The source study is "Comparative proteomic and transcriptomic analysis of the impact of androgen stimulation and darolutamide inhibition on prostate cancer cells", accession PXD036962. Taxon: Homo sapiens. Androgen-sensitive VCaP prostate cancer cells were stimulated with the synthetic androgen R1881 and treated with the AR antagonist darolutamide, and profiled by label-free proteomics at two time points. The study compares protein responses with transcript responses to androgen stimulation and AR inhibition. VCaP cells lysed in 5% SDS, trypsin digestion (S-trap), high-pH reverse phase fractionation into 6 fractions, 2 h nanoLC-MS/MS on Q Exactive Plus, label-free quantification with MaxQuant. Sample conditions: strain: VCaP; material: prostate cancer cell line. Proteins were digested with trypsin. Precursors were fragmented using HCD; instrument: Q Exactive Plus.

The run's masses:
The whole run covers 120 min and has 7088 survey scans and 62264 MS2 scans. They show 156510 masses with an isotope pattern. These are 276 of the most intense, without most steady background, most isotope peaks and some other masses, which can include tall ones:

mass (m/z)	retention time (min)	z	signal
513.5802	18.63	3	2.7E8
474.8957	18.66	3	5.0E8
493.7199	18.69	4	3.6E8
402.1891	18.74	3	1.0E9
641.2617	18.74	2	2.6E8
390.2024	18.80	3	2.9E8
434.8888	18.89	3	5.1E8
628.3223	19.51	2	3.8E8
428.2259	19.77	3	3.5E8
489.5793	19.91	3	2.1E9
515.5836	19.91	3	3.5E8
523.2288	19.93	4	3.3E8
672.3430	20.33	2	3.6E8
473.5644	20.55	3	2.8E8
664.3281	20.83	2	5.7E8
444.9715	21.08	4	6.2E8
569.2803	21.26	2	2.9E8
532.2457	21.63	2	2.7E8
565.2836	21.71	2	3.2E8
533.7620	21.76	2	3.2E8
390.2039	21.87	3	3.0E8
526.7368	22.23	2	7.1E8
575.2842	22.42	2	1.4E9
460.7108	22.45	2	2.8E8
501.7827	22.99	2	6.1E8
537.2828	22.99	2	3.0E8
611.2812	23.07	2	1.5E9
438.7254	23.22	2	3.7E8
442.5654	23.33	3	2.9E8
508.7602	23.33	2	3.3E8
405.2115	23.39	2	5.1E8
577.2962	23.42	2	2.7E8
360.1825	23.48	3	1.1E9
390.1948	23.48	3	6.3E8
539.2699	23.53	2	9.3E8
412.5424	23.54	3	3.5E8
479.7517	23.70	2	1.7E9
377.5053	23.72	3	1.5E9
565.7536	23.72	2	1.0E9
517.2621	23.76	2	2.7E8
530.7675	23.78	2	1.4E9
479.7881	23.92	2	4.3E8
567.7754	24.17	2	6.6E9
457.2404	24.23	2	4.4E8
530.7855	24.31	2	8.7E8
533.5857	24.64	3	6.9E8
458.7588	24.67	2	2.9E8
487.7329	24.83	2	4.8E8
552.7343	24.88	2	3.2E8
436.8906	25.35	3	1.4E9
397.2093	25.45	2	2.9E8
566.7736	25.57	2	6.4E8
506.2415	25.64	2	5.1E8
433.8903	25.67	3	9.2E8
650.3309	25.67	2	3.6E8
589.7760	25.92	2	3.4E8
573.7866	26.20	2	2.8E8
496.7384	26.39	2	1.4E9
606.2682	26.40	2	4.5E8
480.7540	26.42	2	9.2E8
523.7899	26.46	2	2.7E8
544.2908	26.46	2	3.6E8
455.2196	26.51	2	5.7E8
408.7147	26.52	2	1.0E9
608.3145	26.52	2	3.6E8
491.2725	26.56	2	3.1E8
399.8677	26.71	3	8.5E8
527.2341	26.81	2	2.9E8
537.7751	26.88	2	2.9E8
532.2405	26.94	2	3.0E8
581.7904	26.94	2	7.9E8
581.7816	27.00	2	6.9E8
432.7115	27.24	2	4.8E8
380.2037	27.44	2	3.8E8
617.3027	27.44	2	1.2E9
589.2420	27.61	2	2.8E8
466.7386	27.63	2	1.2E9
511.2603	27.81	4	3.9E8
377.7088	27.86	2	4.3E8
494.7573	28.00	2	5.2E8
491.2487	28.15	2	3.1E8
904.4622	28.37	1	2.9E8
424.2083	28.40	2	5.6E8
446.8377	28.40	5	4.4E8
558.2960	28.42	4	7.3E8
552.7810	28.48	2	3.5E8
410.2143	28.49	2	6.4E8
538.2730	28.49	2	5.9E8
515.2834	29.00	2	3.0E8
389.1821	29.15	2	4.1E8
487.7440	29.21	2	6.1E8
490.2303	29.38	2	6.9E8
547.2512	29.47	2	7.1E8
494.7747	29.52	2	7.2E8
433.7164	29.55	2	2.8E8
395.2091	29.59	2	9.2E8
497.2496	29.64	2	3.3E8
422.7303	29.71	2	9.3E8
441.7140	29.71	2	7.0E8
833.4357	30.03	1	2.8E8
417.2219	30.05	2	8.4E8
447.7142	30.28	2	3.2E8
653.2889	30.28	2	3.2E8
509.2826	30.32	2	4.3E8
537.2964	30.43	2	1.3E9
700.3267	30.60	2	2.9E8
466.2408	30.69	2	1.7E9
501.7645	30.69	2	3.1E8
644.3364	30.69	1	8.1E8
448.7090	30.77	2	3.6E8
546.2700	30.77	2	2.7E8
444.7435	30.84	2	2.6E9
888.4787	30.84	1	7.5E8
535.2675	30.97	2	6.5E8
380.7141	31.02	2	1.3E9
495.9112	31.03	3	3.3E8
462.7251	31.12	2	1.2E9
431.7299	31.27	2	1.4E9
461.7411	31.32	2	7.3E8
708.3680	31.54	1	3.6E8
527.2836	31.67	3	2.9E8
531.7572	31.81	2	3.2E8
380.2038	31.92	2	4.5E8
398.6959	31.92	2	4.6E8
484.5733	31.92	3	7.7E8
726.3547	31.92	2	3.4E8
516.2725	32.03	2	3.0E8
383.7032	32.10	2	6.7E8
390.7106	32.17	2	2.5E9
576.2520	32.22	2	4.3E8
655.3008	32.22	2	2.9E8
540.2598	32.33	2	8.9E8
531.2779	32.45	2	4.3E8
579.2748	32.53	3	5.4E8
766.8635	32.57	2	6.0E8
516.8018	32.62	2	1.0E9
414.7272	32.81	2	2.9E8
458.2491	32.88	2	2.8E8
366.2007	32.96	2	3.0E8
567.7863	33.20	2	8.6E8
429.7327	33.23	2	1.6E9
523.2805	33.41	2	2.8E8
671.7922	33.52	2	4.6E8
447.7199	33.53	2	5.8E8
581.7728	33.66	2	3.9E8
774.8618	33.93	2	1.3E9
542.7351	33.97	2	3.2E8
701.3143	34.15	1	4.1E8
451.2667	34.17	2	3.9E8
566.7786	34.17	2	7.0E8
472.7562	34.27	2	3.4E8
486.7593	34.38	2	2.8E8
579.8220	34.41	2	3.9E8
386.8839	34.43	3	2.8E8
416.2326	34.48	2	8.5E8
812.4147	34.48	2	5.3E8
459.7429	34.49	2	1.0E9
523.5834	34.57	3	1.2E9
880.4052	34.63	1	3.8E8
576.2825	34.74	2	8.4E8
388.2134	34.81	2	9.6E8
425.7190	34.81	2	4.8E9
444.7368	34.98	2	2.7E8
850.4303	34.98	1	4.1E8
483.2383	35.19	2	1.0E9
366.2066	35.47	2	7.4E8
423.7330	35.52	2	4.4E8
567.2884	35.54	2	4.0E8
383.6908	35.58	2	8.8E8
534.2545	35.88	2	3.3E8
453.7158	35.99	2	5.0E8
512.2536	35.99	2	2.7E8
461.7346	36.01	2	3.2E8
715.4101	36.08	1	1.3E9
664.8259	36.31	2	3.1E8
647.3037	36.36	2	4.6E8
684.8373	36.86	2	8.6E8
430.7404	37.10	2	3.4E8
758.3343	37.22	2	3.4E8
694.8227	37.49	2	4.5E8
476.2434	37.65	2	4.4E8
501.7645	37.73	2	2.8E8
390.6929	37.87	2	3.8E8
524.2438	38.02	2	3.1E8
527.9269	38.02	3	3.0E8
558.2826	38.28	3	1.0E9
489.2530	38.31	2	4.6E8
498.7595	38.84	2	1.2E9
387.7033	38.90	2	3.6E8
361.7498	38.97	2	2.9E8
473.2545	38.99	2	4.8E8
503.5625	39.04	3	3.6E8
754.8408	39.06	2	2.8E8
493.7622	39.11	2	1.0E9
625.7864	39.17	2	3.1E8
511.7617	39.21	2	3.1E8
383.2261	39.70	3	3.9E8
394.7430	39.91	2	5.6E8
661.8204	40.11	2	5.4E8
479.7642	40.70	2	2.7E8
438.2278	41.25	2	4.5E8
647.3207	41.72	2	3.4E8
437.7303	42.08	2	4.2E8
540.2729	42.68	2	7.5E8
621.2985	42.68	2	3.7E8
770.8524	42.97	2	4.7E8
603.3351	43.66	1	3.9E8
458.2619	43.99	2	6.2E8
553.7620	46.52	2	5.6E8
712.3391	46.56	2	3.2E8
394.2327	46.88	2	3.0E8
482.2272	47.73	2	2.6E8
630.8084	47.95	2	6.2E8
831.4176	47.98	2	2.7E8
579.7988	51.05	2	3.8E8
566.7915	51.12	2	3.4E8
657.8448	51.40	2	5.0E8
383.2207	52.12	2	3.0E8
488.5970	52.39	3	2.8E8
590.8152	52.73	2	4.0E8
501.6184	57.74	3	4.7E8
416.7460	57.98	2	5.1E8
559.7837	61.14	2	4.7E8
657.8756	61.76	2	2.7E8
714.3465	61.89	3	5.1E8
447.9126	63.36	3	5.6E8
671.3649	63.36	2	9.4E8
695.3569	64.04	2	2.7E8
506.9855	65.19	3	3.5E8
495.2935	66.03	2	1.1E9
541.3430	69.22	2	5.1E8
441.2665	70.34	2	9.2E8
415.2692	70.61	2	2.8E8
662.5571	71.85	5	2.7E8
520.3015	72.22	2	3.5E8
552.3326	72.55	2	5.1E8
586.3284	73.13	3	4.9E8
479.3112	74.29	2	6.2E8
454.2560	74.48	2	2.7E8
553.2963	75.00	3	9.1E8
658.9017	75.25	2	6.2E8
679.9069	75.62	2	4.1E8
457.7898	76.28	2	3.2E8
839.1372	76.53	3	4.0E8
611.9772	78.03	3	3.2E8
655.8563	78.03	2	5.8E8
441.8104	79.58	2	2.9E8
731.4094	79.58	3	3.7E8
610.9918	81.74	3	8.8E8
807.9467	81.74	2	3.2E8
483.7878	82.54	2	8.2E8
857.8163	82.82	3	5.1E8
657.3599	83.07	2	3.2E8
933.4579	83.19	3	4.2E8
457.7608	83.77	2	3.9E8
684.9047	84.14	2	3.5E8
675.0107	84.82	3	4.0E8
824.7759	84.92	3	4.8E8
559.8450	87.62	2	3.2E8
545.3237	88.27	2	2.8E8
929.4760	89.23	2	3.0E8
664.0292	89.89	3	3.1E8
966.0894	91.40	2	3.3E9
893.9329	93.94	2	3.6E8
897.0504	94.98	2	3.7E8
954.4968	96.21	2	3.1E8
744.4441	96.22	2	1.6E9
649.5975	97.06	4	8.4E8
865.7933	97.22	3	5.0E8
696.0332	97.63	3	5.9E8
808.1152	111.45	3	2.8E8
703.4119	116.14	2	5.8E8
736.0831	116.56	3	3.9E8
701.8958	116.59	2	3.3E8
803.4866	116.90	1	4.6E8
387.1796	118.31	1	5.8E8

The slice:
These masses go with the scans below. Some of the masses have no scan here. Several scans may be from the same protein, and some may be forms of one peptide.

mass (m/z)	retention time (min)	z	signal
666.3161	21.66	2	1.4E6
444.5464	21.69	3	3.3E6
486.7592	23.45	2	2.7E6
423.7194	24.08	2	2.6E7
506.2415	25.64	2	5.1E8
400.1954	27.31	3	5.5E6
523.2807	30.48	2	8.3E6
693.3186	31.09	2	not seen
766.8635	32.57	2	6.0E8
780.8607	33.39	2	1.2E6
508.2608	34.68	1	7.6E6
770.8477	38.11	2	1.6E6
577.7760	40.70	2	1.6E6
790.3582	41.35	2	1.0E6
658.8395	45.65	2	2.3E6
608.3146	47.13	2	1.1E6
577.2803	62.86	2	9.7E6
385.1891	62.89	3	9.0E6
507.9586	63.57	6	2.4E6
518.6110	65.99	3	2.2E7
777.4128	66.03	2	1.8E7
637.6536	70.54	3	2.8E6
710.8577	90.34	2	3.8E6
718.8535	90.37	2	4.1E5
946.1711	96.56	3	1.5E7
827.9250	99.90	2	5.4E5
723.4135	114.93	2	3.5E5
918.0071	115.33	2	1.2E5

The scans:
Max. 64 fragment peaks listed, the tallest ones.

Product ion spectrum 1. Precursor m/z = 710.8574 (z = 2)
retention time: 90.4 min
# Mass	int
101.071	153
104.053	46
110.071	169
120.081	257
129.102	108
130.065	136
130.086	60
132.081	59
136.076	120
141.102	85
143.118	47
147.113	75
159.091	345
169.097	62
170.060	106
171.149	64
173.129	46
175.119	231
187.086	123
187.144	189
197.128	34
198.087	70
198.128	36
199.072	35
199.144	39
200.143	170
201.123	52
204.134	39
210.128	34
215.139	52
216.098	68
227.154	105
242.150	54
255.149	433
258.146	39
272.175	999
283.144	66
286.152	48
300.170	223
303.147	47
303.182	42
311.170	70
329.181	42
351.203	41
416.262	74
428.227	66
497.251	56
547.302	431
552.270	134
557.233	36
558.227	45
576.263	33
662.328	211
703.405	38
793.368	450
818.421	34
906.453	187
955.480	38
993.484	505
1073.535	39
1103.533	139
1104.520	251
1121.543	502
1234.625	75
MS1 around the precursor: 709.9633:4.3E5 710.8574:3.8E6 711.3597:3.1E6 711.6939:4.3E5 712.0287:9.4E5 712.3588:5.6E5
Top hit: WIQSIMDMLQR
Confidence in the match: very high, 99%
Other possibilities: none close
Identified fragments:
ion	m/z
immonium Q	101.071
immonium M	104.053
immonium W	159.091
int SI-CO	173.129
y1	175.119
int QS-H2O	198.087
int SI	201.123
int QS	216.098
int IQ	242.150
a2	272.175
y2-NH3	286.152
b2	300.170
int IQS-H2O	311.170
int IQS	329.181
y3	416.262
b3	428.227
y8++	497.251
y4	547.302
y9-H2O++	552.270
y5	662.328
y6	793.368
y7	906.453
y8	993.484
y9-H2O	1103.533
y9-NH3	1104.520
y9	1121.543
y10	1234.625

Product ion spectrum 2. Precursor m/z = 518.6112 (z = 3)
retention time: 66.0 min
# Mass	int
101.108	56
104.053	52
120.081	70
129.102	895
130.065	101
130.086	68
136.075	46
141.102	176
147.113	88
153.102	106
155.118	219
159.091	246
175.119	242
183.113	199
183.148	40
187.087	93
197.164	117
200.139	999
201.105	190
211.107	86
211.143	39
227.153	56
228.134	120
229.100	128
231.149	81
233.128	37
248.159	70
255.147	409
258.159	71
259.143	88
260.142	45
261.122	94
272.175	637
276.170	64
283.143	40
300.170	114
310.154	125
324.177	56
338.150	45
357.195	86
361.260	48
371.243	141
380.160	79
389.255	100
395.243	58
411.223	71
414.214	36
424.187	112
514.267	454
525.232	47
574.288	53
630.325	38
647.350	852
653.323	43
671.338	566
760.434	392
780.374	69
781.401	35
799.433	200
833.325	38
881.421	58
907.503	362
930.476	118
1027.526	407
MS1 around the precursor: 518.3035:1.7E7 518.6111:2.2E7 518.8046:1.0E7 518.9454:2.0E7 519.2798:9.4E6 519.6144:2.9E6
Top hit: NIWIPMKPYYTK
Confidence in the match: very high, 99%
Other possibilities: none close
Identified fragments:
ion	m/z
immonium K	101.108
immonium M	104.053
y1-H2O	129.102
y1-NH3	130.086
immonium Y	136.075
y1	147.113
immonium W	159.091
a2	200.139
b2-NH3	211.107
b2	228.134
y2	248.159
int PMK	357.195
y3	411.223
b3	414.214
int PYY	424.187
y8++	514.267
int PYYT	525.232
y4	574.288
y5-H2O	653.323
y5	671.338
int PMKPYY	780.374
y6	799.433
y7	930.476
y8	1027.526
Another precursor seems to contribute: KFLPLFDR (2+, m/z 518.30): y1 175.119, b2 276.170, b3 389.255, y5 647.350, y6 760.434, y7 907.503

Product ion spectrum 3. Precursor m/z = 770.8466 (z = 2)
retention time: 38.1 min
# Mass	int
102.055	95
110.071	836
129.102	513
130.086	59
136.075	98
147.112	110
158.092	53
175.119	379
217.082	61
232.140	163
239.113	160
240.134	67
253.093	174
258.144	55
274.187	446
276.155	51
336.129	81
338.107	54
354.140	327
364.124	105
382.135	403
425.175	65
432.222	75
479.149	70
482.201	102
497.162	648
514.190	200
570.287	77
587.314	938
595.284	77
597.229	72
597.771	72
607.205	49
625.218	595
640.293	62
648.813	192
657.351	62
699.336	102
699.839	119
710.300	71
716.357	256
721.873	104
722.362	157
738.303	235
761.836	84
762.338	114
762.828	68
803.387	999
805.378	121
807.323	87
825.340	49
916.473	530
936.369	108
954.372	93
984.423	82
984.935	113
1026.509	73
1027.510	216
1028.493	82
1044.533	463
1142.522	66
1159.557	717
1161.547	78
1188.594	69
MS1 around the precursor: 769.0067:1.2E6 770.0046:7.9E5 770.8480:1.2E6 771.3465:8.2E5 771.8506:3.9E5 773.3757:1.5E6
Top hit: [Formyl]-DTHDQLSEPSEVR
Confidence in the match: high, 90%
Other possibilities: none close
Identified fragments:
ion	m/z
immonium E	102.055
immonium H	110.071
y1-NH3	158.092
y1	175.119
a2	217.082
int TH	239.113
int HD	253.093
y2	274.187
a3	354.140
b3-H2O	364.124
b3	382.135
b4-H2O	479.149
int THDQ	482.201
b4	497.162
y5-NH3	570.287
y5	587.314
a5	597.229
b5-H2O	607.205
b5	625.218
y11-NH3++	640.293
y11++	648.813
y12++	699.336
y12++ 13C	699.839
y6	716.357
b6	738.303
parent-H2O++	761.836
parent-NH3++	762.338
y7	803.387
b7-H2O	807.323
b7	825.340
y8	916.473
b8-H2O	936.369
b8	954.372
y9-NH3	1027.510
y9	1044.533
y10-NH3	1142.522
y10	1159.557

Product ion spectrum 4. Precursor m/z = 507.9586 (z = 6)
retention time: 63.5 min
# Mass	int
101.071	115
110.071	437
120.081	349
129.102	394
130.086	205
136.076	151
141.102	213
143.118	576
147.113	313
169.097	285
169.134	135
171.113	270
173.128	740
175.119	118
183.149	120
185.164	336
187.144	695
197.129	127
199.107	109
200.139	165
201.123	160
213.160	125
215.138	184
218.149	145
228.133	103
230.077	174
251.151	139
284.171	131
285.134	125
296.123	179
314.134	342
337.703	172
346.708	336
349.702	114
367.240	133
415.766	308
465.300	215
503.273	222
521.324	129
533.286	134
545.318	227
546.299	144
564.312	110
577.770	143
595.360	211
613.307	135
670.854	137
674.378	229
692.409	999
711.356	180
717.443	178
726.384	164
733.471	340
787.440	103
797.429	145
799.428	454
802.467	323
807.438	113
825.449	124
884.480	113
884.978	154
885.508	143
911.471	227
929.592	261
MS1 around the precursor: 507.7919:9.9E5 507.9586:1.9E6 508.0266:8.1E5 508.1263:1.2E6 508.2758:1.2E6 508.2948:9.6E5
Top hit: none found

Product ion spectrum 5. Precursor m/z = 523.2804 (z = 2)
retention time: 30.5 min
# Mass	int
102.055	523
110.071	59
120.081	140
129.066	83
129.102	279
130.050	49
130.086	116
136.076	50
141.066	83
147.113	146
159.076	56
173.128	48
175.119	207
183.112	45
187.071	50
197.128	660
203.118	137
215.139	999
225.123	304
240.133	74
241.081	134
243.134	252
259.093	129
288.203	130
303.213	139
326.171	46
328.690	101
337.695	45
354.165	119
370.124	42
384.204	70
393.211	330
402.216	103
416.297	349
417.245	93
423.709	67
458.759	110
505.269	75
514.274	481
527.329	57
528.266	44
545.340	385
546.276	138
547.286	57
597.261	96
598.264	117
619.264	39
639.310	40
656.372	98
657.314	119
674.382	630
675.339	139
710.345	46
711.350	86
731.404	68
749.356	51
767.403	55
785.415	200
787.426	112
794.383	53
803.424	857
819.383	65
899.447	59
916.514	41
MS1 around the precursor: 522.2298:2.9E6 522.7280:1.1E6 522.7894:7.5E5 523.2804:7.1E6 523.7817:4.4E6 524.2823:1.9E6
Top hit: ELEEELRK
Confidence in the match: very high, 99%
Other possibilities: none close
Identified fragments:
ion	m/z
a1	102.055
y1-H2O	129.102
y1-NH3	130.086
y1	147.113
a2	215.139
b2-H2O	225.123
int EE-H2O	241.081
b2	243.134
int EE	259.093
y2	303.213
y5-H2O++	328.690
y5++	337.695
b3-H2O	354.165
y6-H2O++	393.211
y6++	402.216
y3	416.297
y7++	458.759
parent-H2O++	514.274
y4-H2O	527.329
y4	545.340
y5-H2O	656.372
y5	674.382
y6-H2O	785.415
y6	803.424
b7	899.447
y7	916.514

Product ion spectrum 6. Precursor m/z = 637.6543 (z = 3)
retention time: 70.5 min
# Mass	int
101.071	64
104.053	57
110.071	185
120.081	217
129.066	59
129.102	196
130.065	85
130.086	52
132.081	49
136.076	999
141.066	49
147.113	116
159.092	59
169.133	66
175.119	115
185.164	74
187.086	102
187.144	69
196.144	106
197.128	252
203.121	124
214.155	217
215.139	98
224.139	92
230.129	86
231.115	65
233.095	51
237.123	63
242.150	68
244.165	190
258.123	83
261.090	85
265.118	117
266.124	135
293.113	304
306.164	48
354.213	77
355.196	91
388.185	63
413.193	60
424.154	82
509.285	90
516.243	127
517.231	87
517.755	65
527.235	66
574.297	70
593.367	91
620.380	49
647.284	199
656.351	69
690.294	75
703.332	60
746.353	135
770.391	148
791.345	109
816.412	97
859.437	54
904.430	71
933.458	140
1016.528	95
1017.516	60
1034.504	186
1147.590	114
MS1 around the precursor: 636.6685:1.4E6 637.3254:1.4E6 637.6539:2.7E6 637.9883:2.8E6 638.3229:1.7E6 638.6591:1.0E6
Top hit: QLYEMVLTYNFHQPK
Confidence in the match: very high, 99%
Other possibilities: none close
Identified fragments:
ion	m/z
a1	101.071
immonium M	104.053
immonium H	110.071
immonium F	120.081
y1-H2O	129.102
y1-NH3	130.086
immonium Y	136.076
y1	147.113
int LT-CO	187.144
int LT-H2O	197.128
int MV-CO	203.121
a2	214.155
int LT	215.139
b2-H2O	224.139
int MV	231.115
int EM-CO	233.095
int TY-CO	237.123
b2	242.150
y2	244.165
int EM	261.090
int TY	265.118
int HQ	266.124
int YE	293.113
y3-H2O	354.213
y3-NH3	355.196
b3-NH3	388.185
int FHQ	413.193
int YEM	424.154
y4	509.285
b4-H2O	516.243
b4-NH3	517.231
y8++	517.755
int NFHQ	527.235
y9++	574.297
b5-H2O	647.284
y5	656.351
b6-H2O	746.353
y6	770.391
b7-H2O	859.437
y7	933.458
y8	1034.504
y9	1147.590

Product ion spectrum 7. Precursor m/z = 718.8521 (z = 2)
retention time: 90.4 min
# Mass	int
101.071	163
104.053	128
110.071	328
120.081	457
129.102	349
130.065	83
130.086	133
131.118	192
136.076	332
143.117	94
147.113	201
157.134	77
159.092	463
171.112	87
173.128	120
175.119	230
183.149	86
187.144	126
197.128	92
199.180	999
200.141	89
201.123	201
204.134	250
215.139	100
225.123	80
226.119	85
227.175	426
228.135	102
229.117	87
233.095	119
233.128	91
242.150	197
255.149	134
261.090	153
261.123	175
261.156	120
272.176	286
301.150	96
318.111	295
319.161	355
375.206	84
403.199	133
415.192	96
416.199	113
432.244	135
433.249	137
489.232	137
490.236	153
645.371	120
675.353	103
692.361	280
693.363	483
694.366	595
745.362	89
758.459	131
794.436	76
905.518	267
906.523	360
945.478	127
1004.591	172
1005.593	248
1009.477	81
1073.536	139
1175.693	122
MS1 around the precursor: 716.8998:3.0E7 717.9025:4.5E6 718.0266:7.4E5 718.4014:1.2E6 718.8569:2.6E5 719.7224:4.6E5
Top hit: WIQSIM[Oxidation]DMLQR
Confidence in the match: very low, 30%
Other possibilities: WIQSIMDM[Oxidation]LQR - very low, 15%
Too few site-determining ions to place the modification firmly.
Identified fragments (best match):
ion	m/z
immonium Q	101.071
immonium M	104.053
immonium W	159.092
y1	175.119
a2	272.176
y6-CH4SO	745.362
y8-CH4SO	945.478
y8	1009.477
y9-CH4SO	1073.536

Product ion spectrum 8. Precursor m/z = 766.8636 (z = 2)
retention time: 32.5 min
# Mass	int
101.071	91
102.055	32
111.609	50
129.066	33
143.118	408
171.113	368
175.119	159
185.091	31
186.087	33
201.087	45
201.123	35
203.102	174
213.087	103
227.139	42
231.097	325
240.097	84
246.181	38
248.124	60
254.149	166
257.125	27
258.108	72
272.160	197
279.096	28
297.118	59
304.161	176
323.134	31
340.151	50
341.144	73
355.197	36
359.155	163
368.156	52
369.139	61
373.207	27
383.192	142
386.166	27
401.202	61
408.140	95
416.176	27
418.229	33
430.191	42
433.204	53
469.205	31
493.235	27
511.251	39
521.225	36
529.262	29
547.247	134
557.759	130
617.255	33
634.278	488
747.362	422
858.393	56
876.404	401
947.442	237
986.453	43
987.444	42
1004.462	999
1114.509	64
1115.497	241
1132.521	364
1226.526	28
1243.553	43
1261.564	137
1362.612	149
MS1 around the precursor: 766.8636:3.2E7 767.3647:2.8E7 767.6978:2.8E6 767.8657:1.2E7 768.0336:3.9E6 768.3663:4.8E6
Top hit: AVTEQGAELSNEER
Confidence in the match: very high, 99%
Other possibilities: none close
Identified fragments:
ion	m/z
immonium Q	101.071
immonium E	102.055
int GA	129.066
a2	143.118
b2	171.113
y1	175.119
int QG	186.087
int AE	201.087
int VT	201.123
int TE-CO	203.102
int TE-H2O	213.087
int TE	231.097
int EQ-H2O	240.097
b3-H2O	254.149
int QGA	257.125
int EQ	258.108
b3	272.160
y2	304.161
int TEQ-H2O	341.144
int TEQ	359.155
a4	373.207
b4-H2O	383.192
int EQGA	386.166
b4	401.202
y3-NH3	416.176
y7-NH3++	430.191
y3	433.204
b5-H2O	511.251
b5	529.262
y4	547.247
y10-H2O++	557.759
y5-NH3	617.255
y5	634.278
y6	747.362
y7-H2O	858.393
y7	876.404
y8	947.442
y9-H2O	986.453
y9-NH3	987.444
y9	1004.462
y10-H2O	1114.509
y10-NH3	1115.497
y10	1132.521
y11-H2O	1243.553
y11	1261.564
y12	1362.612

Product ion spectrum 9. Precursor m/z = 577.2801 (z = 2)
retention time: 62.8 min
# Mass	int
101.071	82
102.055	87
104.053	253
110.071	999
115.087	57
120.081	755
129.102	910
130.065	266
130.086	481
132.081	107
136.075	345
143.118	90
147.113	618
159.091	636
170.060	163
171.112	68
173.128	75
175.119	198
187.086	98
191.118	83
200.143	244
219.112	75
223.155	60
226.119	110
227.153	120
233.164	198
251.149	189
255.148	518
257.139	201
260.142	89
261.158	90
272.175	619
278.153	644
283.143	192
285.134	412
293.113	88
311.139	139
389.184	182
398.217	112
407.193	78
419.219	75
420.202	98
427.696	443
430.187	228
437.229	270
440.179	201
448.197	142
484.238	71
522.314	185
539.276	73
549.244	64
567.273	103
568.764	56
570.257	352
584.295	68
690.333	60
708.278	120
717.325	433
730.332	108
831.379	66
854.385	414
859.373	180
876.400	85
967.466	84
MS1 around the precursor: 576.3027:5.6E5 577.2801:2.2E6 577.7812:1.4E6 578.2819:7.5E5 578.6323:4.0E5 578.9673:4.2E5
Top hit: WLHFYEMK
Confidence in the match: very high, 99%
Other possibilities: none close
Identified fragments:
ion	m/z
immonium E	102.055
immonium M	104.053
immonium H	110.071
immonium F	120.081
y1-H2O	129.102
y1-NH3	130.086
immonium Y	136.075
y1	147.113
immonium W	159.091
int LH-CO	223.155
int LH	251.149
int HF-CO	257.139
y2-H2O	260.142
a2	272.175
y2	278.153
int FY-CO	283.143
int HF	285.134
int YE	293.113
int FY	311.139
y3-H2O	389.184
int LHF	398.217
y3	407.193
b3-H2O	419.219
y6++	427.696
b3	437.229
int FYE	440.179
int HFY	448.197
y7++	484.238
parent-NH3++	568.764
y4	570.257
b4	584.295
y5	717.325
y6	854.385
b6	876.400
y7	967.466

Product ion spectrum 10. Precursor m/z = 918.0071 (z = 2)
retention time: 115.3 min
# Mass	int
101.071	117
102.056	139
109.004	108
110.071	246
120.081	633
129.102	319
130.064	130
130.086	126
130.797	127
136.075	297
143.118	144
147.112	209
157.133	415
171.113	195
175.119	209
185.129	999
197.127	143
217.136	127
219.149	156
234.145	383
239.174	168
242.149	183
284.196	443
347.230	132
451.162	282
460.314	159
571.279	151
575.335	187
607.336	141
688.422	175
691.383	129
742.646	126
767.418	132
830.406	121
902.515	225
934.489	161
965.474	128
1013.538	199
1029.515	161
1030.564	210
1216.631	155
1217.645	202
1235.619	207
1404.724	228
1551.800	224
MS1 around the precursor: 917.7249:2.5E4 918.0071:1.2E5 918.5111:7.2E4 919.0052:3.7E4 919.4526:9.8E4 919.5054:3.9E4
Top hit: ALVFSTWQDVLDIISK
Confidence in the match: very high, 99%
Other possibilities: none close
Identified fragments:
ion	m/z
immonium Q	101.071
immonium F	120.081
y1-H2O	129.102
y1-NH3	130.086
y1	147.112
a2	157.133
b2	185.129
y2	234.145
b3	284.196
y3	347.230
y4	460.314
y5	575.335
y6	688.422
y8	902.515
y9-NH3	1013.538
y9	1030.564
y12	1404.724
y13	1551.800

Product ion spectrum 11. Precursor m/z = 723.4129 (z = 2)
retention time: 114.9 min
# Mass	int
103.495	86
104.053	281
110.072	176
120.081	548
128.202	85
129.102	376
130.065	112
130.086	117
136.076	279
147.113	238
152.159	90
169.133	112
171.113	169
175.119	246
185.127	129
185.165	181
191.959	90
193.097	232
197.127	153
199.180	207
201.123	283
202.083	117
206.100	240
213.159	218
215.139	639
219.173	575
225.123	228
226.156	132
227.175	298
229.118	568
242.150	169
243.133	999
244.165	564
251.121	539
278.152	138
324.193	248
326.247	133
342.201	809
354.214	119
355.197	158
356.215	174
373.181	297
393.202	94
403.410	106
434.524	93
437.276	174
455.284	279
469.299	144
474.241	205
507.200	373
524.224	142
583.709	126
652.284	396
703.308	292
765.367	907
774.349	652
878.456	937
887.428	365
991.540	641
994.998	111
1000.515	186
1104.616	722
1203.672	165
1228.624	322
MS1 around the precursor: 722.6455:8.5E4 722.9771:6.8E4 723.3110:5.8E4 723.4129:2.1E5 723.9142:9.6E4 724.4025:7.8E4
Top hit: ELVLLLLQW[Dioxidation]MR
Confidence in the match: moderate, 65%
Other possibilities: ELVLLLLQWM[Dioxidation]R - very low, 20%
Too few site-determining ions to place the modification firmly.
Identified fragments (best match):
ion	m/z
immonium M	104.053
y1	175.119
int LV-CO	185.165
int LL-CO	199.180
int LV	213.159
a2	215.139
b2-H2O	225.123
int LL	227.175
int LQ	242.150
b2	243.133
b3-H2O	324.193
b3	342.201
b4-H2O	437.276
b4	455.284
y3-NH3	507.200
y3	524.224
y4	652.284
y5	765.367
y6	878.456
y7	991.540
y8	1104.616

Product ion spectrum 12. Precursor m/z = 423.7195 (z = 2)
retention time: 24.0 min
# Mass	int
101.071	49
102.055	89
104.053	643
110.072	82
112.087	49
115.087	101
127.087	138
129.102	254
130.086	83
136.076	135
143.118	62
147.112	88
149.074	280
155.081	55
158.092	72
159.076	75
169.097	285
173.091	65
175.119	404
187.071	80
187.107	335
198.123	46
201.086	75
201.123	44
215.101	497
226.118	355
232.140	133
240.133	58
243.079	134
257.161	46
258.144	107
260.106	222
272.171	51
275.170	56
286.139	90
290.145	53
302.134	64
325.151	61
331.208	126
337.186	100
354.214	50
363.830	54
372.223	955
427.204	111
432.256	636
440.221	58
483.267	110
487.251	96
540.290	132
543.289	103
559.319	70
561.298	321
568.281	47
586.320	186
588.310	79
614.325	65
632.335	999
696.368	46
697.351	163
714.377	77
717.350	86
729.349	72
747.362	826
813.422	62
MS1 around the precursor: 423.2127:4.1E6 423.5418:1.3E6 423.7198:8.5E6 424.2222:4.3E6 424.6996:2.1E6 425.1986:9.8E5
Top hit: VDAETVGR
Confidence in the match: very high, 99%
Other possibilities: none close
Identified fragments:
ion	m/z
immonium E	102.055
immonium R-NH3	112.087
y1-NH3	158.092
int DA-CO	159.076
int AE-CO	173.091
y1	175.119
int DA	187.071
a2	187.107
int AE	201.086
int TV	201.123
b2	215.101
y2	232.140
a3	258.144
b3	286.139
int AET	302.134
y3	331.208
y4	432.256
y5-H2O	543.289
y5	561.298
y6-H2O	614.325
y6	632.335
y7-H2O	729.349
y7	747.362

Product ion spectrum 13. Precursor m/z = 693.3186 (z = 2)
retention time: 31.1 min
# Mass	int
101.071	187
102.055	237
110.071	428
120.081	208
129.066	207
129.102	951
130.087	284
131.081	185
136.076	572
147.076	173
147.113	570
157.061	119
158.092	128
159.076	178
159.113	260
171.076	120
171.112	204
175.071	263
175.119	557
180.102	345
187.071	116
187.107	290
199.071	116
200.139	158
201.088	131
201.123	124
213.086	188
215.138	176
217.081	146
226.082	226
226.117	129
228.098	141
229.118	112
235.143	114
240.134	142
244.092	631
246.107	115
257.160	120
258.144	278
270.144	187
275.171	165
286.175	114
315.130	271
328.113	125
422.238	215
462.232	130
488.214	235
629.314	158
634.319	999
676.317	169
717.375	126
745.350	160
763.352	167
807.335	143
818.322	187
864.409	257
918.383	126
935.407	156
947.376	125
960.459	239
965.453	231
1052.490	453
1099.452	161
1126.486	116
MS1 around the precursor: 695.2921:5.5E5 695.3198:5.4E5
Top hit: no reliable match

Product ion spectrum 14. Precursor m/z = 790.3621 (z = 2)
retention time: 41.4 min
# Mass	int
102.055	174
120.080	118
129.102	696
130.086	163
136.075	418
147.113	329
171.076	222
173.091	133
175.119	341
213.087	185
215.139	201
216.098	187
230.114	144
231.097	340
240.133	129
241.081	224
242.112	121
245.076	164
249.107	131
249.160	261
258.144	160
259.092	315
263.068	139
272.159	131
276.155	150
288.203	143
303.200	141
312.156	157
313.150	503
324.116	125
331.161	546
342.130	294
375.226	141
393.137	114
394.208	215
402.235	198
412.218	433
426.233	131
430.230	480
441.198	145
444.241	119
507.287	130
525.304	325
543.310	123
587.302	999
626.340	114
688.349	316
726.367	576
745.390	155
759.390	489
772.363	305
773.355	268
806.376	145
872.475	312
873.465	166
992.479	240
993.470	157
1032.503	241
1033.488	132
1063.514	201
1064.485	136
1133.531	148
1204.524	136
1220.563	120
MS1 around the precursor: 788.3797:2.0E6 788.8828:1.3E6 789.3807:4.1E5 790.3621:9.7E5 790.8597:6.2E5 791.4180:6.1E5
Top hit: EETSTC[Carbamidomethyl]IATPDVEK
Confidence in the match: very high, 99%
Other possibilities: none close
Identified fragments:
ion	m/z
a1	102.055
y1-H2O	129.102
y1-NH3	130.086
y1	147.113
a2	231.097
b2-H2O	241.081
y2-H2O	258.144
b2	259.092
y2	276.155
int PDV	312.156
b3-H2O	342.130
y3	375.226
int PDVE	441.198
y5	587.302
y6	688.349
y7	759.390
y8	872.475
y9	1032.503

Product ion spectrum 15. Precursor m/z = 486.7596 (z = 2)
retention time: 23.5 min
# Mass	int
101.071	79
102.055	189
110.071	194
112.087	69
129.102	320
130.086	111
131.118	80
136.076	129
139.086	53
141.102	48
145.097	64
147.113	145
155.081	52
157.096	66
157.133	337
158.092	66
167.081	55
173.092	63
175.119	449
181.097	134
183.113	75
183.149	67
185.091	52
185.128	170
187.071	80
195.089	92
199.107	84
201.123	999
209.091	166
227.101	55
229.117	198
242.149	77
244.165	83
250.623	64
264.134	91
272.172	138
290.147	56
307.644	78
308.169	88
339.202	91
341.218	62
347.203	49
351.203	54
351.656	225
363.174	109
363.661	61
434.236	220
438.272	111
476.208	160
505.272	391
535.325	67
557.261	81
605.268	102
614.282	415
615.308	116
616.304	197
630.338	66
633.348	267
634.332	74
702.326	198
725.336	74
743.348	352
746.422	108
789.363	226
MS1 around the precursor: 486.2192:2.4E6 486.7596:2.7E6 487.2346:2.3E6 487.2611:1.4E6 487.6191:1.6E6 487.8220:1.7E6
Top hit: EPIQASTAR
Confidence in the match: very high, 99%
Other possibilities: none close
Identified fragments:
ion	m/z
immonium Q	101.071
a1	102.055
immonium R-NH3	112.087
y1-NH3	158.092
y1	175.119
a2	199.107
b2-H2O	209.091
b2	227.101
int PIQ	339.202
y3	347.203
y4	434.236
y5	505.272
y6-NH3	616.304
y7	746.422

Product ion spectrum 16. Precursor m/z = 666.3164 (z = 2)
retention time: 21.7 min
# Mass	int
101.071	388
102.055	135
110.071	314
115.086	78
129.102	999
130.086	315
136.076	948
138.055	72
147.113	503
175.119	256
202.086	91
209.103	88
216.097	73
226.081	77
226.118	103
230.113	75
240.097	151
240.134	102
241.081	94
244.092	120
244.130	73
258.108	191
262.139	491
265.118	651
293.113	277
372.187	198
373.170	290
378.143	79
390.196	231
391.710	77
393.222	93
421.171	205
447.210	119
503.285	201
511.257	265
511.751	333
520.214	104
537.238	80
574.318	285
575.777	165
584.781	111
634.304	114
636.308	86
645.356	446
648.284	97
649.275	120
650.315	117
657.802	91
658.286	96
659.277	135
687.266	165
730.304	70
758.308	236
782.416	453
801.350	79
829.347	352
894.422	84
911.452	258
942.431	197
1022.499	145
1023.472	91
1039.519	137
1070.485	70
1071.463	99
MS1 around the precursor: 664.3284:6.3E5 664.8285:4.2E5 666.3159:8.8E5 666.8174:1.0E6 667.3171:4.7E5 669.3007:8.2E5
Top hit: YEQEHAAIQDK
Confidence in the match: very high, 99%
Other possibilities: none close
Identified fragments:
ion	m/z
immonium Q	101.071
immonium E	102.055
immonium H	110.071
y1-H2O	129.102
y1-NH3	130.086
immonium Y	136.076
y1	147.113
int HA	209.103
int QD-CO	216.097
int EQ-CO	230.113
int EQ-H2O	240.097
int QD	244.092
y2-H2O	244.130
int EQ	258.108
y2	262.139
a2	265.118
b2	293.113
y3-H2O	372.187
y3-NH3	373.170
y3	390.196
y7++	391.710
int HAAI	393.222
b3	421.171
y4	503.285
y9-H2O++	511.257
y9-NH3++	511.751
y5	574.318
y10-H2O++	575.777
y10++	584.781
y6	645.356
parent-NH3++	657.802
a5	659.277
b5	687.266
b6	758.308
y7	782.416
a7	801.350
b7	829.347
y8-NH3	894.422
y8	911.452
b8	942.431
y9-NH3	1022.499
y9	1039.519
b9	1070.485

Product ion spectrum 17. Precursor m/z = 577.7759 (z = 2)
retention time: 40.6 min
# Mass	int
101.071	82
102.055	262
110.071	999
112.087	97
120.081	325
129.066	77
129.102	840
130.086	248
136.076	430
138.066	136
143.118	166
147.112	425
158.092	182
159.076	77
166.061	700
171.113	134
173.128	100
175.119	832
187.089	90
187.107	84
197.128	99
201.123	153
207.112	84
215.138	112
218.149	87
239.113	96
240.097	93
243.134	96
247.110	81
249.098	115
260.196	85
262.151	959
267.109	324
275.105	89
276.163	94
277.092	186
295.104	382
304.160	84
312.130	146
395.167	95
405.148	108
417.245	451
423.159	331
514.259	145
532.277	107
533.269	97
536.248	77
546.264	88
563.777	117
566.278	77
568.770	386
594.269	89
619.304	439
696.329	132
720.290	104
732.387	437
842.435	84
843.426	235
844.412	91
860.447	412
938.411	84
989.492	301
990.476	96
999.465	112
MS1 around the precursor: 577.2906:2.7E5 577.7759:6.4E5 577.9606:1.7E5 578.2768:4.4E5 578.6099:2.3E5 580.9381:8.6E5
Top hit: [Formyl]-HEQISDLER
Confidence in the match: high, 90%
Other possibilities: none close
Identified fragments:
ion	m/z
immonium Q	101.071
immonium E	102.055
immonium H	110.071
immonium R-NH3	112.087
a1	138.066
y1-NH3	158.092
b1	166.061
int IS-CO	173.128
y1	175.119
int IS	201.123
int LE-CO	215.138
int LE	243.134
a2	267.109
b2-H2O	277.092
b2	295.104
y2	304.160
a3	395.167
b3-H2O	405.148
y3	417.245
b3	423.159
y4-H2O	514.259
y4	532.277
b4	536.248
parent-H2O++	568.770
y5	619.304
b6-H2O	720.290
y6	732.387
y7-H2O	842.435
y7-NH3	843.426
y7	860.447
y8	989.492

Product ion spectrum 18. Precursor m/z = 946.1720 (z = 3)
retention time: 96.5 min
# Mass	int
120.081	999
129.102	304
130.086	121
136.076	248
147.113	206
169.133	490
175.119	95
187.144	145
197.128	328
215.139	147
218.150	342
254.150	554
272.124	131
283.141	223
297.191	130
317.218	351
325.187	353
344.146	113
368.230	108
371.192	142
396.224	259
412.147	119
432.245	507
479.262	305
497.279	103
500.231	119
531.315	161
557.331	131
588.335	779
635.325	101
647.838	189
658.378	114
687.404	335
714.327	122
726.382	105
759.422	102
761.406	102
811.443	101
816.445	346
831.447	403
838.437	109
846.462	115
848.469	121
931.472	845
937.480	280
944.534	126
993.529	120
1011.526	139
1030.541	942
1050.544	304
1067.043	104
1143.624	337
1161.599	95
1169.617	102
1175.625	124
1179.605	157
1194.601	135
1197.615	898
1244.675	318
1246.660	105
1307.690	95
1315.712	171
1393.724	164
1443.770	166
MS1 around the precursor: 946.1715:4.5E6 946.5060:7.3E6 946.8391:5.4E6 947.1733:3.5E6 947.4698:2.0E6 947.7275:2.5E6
Top hit: KLDSLTTSFGFPVGAATLVDEVGVDVAK
Confidence in the match: very high, 99%
Other possibilities: none close
Identified fragments:
ion	m/z
immonium F	120.081
y1-H2O	129.102
y1-NH3	130.086
y1	147.113
int PV-CO	169.133
int LT-CO	187.144
int PV	197.128
int LT	215.139
y2	218.150
int PVG	254.150
int GVD	272.124
y3	317.218
int PVGA	325.187
int VDE	344.146
int VGVD	371.192
int PVGAA	396.224
y4	432.245
y5	531.315
b5	557.331
y6	588.335
b12++	647.838
b6	658.378
y7	687.404
b7	759.422
b15++	761.406
y17-H2O++	811.443
y8	816.445
b17-H2O++	838.437
b8	846.462
y9	931.472
b9	993.529
y10	1030.541
b10	1050.544
b21-NH3++	1067.043
y11	1143.624
a11	1169.617
b11-H2O	1179.605
b11	1197.615
y12	1244.675
y13	1315.712
b13	1393.724
y15	1443.770

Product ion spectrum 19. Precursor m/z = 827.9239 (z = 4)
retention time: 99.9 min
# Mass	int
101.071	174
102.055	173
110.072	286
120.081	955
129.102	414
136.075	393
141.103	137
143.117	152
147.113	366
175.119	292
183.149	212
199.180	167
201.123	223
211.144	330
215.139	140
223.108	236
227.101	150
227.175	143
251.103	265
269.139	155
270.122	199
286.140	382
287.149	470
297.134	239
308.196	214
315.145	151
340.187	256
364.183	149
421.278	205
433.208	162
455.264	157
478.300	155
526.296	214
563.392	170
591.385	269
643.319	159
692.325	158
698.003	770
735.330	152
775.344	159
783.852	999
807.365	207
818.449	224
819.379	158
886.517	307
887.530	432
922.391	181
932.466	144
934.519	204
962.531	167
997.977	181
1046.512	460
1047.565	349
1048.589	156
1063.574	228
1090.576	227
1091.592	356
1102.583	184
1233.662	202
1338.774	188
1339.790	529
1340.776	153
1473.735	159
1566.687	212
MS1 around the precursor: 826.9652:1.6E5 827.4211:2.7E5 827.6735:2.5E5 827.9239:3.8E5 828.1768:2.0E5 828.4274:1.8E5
Top hit: TGATFFPPLLGIPPLFAPPAQNHDSSSFHSR via the M+2 peak
Confidence in the match: high, 90%
Other possibilities: none close
Identified fragments:
ion	m/z
immonium Q	101.071
immonium H	110.072
immonium F	120.081
y1	175.119
int PPL	308.196
int PPLL	421.278
int FPPL	455.264
int PPLLG	478.300
int PPLLGI	591.385
y19+++	698.003
y13++	735.330
y14-NH3++	775.344
y14++	783.852
y7	807.365
y15++	819.379
y8	922.391
y18++	997.977
y19++	1046.512
b11	1102.583
y14	1566.687

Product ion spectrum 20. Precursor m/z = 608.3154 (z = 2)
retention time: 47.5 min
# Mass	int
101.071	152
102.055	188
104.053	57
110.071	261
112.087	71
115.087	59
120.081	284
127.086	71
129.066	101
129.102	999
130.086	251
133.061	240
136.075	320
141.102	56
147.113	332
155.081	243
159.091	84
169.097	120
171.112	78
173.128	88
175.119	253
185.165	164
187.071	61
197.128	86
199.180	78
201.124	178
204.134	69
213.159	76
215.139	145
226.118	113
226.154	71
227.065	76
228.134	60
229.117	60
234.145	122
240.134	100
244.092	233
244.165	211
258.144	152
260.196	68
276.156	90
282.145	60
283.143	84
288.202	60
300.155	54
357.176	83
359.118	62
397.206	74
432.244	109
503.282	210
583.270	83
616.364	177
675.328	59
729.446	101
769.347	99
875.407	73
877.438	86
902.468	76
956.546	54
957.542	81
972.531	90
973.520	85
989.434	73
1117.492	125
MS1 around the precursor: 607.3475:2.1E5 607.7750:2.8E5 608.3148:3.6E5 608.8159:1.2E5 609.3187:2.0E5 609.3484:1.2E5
Top hit: DQDQIIAGVEK
Confidence in the match: very high, 99%
Other possibilities: none close
Identified fragments:
ion	m/z
immonium Q	101.071
immonium E	102.055
y1-H2O	129.102
y1-NH3	130.086
y1	147.113
b2-NH3	227.065
int AGV	228.134
b2	244.092
y2-H2O	258.144
y2	276.156
int DQI	357.176
b3	359.118
y4	432.244
y5	503.282
y6	616.364
y7	729.446
y9	972.531

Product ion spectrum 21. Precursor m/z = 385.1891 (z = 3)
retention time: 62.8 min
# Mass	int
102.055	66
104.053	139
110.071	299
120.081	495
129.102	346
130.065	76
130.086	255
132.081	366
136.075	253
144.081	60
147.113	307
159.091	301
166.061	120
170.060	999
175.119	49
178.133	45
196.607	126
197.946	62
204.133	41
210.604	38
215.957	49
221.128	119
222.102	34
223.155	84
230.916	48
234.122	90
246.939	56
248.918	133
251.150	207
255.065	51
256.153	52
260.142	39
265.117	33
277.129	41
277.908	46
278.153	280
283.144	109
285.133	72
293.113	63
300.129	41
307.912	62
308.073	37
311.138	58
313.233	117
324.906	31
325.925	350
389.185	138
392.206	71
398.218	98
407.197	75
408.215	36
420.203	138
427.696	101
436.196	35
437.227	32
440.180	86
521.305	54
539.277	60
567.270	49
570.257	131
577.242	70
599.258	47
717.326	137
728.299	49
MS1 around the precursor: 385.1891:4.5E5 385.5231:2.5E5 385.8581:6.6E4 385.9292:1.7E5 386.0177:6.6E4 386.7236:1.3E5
The same neutral mass as scan 9, at another charge and at about the same time. Shared peaks include that scan's b3, y1, y2, y3, y4, y5 and y6++.
Top hit: WLHFYEMK
Confidence in the match: very high, 99%
Other possibilities: none close
Identified fragments:
ion	m/z
immonium E	102.055
immonium M	104.053
immonium H	110.071
immonium F	120.081
y1-H2O	129.102
y1-NH3	130.086
immonium Y	136.075
y1	147.113
immonium W	159.091
y2-H2O	260.142
y2	278.153
y3-H2O	389.185
int LHF	398.218
y3	407.197
y6++	427.696
b3	437.227
int FYE	440.180
y4	570.257
int HFYE	577.242
y5	717.326

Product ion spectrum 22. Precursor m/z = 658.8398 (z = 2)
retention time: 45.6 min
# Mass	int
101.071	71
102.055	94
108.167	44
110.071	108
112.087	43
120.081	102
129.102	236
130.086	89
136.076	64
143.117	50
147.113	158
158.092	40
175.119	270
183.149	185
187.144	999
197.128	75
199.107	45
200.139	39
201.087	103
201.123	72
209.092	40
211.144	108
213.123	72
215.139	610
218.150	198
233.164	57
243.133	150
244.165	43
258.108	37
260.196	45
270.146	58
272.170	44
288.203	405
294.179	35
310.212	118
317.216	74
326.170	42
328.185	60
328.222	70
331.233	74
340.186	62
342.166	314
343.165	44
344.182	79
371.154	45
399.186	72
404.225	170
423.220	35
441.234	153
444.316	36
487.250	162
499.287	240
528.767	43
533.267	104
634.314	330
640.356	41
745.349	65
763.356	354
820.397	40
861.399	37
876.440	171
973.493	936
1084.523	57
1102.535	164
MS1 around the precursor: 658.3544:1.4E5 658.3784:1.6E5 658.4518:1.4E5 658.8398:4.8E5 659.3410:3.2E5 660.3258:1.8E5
Top hit: TLEPLETEGATR
Confidence in the match: very high, 99%
Other possibilities: none close
Identified fragments:
ion	m/z
immonium E	102.055
immonium R-NH3	112.087
y1-NH3	158.092
y1	175.119
int PL-CO	183.149
a2	187.144
b2-H2O	197.128
int PL	211.144
b2	215.139
int LE	243.133
int EGA	258.108
b3-H2O	326.170
int LEP	340.186
b3	344.182
y4	404.225
b4-H2O	423.220
b4	441.234
y9++	487.250
y5	533.267
y6	634.314
y7-H2O	745.349
y7	763.356
y8	876.440
y9	973.493
y10-H2O	1084.523
y10	1102.535

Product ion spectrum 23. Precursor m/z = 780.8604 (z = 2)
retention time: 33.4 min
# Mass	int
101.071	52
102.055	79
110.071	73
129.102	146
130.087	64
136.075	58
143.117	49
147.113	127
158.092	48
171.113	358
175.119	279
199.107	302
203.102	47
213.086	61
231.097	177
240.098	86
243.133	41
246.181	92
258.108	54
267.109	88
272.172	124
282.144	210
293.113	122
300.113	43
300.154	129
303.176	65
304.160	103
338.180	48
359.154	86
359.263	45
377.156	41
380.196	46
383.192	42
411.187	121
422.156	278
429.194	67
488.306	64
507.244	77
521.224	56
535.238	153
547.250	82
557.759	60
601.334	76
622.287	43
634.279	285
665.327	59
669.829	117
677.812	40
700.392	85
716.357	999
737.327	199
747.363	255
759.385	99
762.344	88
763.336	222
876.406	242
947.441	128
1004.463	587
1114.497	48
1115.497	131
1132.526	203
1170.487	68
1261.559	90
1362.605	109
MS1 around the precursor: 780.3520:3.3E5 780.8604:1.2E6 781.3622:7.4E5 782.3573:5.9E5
Relative to scan 8, the neutral mass is about 27.99 Da heavier. Recurring here: that scan's y5, y6, y7, y8, y9, y10, y11 and y12. Moved by the same mass: that scan's b2 to 199.107, b3 to 300.154, b4 to 429.194.
Top hit: [Formyl]-AVTEQGAELSNEER
Confidence in the match: high, 85%
Other possibilities: none close
Identified fragments:
ion	m/z
immonium Q	101.071
immonium E	102.055
y1-NH3	158.092
a2	171.113
y1	175.119
b2	199.107
int TE-CO	203.102
int TE-H2O	213.086
int TE	231.097
int EQ-H2O	240.098
int EL	243.133
int EQ	258.108
b3-H2O	282.144
b3	300.154
y2	304.160
int TEQ	359.154
b4-H2O	411.187
b4	429.194
y4	547.250
y10-H2O++	557.759
y11-H2O++	622.287
y5	634.279
y6	747.363
y7	876.406
y8	947.441
y9	1004.463
y10-H2O	1114.497
y10-NH3	1115.497
y10	1132.526
y11	1261.559
y12	1362.605

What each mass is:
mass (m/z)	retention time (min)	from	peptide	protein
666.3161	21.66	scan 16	YEQEHAAIQDK	CHCHD6
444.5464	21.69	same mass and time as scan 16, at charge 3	YEQEHAAIQDK	CHCHD6
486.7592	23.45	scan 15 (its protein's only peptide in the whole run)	EPIQASTAR	BRF1 (rests on one peptide)
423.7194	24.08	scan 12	VDAETVGR	UMPS
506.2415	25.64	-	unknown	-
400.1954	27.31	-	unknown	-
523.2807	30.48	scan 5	ELEEELRK	SPAG9
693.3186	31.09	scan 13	unknown	-
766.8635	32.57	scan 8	AVTEQGAELSNEER	YWHAQ
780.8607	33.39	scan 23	[Formyl]-AVTEQGAELSNEER	YWHAQ
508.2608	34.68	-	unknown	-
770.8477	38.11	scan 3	[Formyl]-DTHDQLSEPSEVR	PLEC
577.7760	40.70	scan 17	[Formyl]-HEQISDLER	TPP2
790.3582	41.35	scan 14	EETSTC[Carbamidomethyl]IATPDVEK	PHF20L1
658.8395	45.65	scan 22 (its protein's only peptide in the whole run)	TLEPLETEGATR	HDAC7 (rests on one peptide)
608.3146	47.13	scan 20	DQDQIIAGVEK	PHF20L1
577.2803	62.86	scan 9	WLHFYEMK	C11orf54
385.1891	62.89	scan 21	WLHFYEMK	C11orf54
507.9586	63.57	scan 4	unknown	-
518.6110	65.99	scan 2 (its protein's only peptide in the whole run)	NIWIPMKPYYTK	ATP5MJ (rests on one peptide)
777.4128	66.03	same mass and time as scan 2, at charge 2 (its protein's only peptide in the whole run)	NIWIPMKPYYTK	ATP5MJ (rests on one peptide)
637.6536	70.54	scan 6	QLYEMVLTYNFHQPK	TPP2
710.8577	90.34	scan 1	WIQSIMDMLQR	NBN
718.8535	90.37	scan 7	WIQSIM[Oxidation]DMLQR (only a guess)	NBN, if the peptide is right
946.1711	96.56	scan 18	KLDSLTTSFGFPVGAATLVDEVGVDVAK	HADHA
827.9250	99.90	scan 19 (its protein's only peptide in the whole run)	TGATFFPPLLGIPPLFAPPAQNHDSSSFHSR via the M+2 peak	BAZ2B (rests on one peptide)
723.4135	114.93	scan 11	ELVLLLLQW[Dioxidation]MR (site uncertain)	PLEC
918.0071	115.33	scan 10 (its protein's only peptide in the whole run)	ALVFSTWQDVLDIISK	SHPRH (rests on one peptide)

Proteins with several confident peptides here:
- Scans 3 and 11: 2 peptides of Plectin (PLEC, Q15149). These scans cover residues 423-433 and 3969-3981 of its 4684 residues.
- Scans 6 and 17: 2 peptides of Tripeptidyl-peptidase 2 (TPP2, P29144). These scans cover residues 818-832 and 894-902 of its 1249 residues.
- Scans 14 and 20: 2 peptides of PHD finger protein 20-like protein 1 (PHF20L1, A8MW92). These scans cover residues 216-229 and 814-824 of its 1017 residues.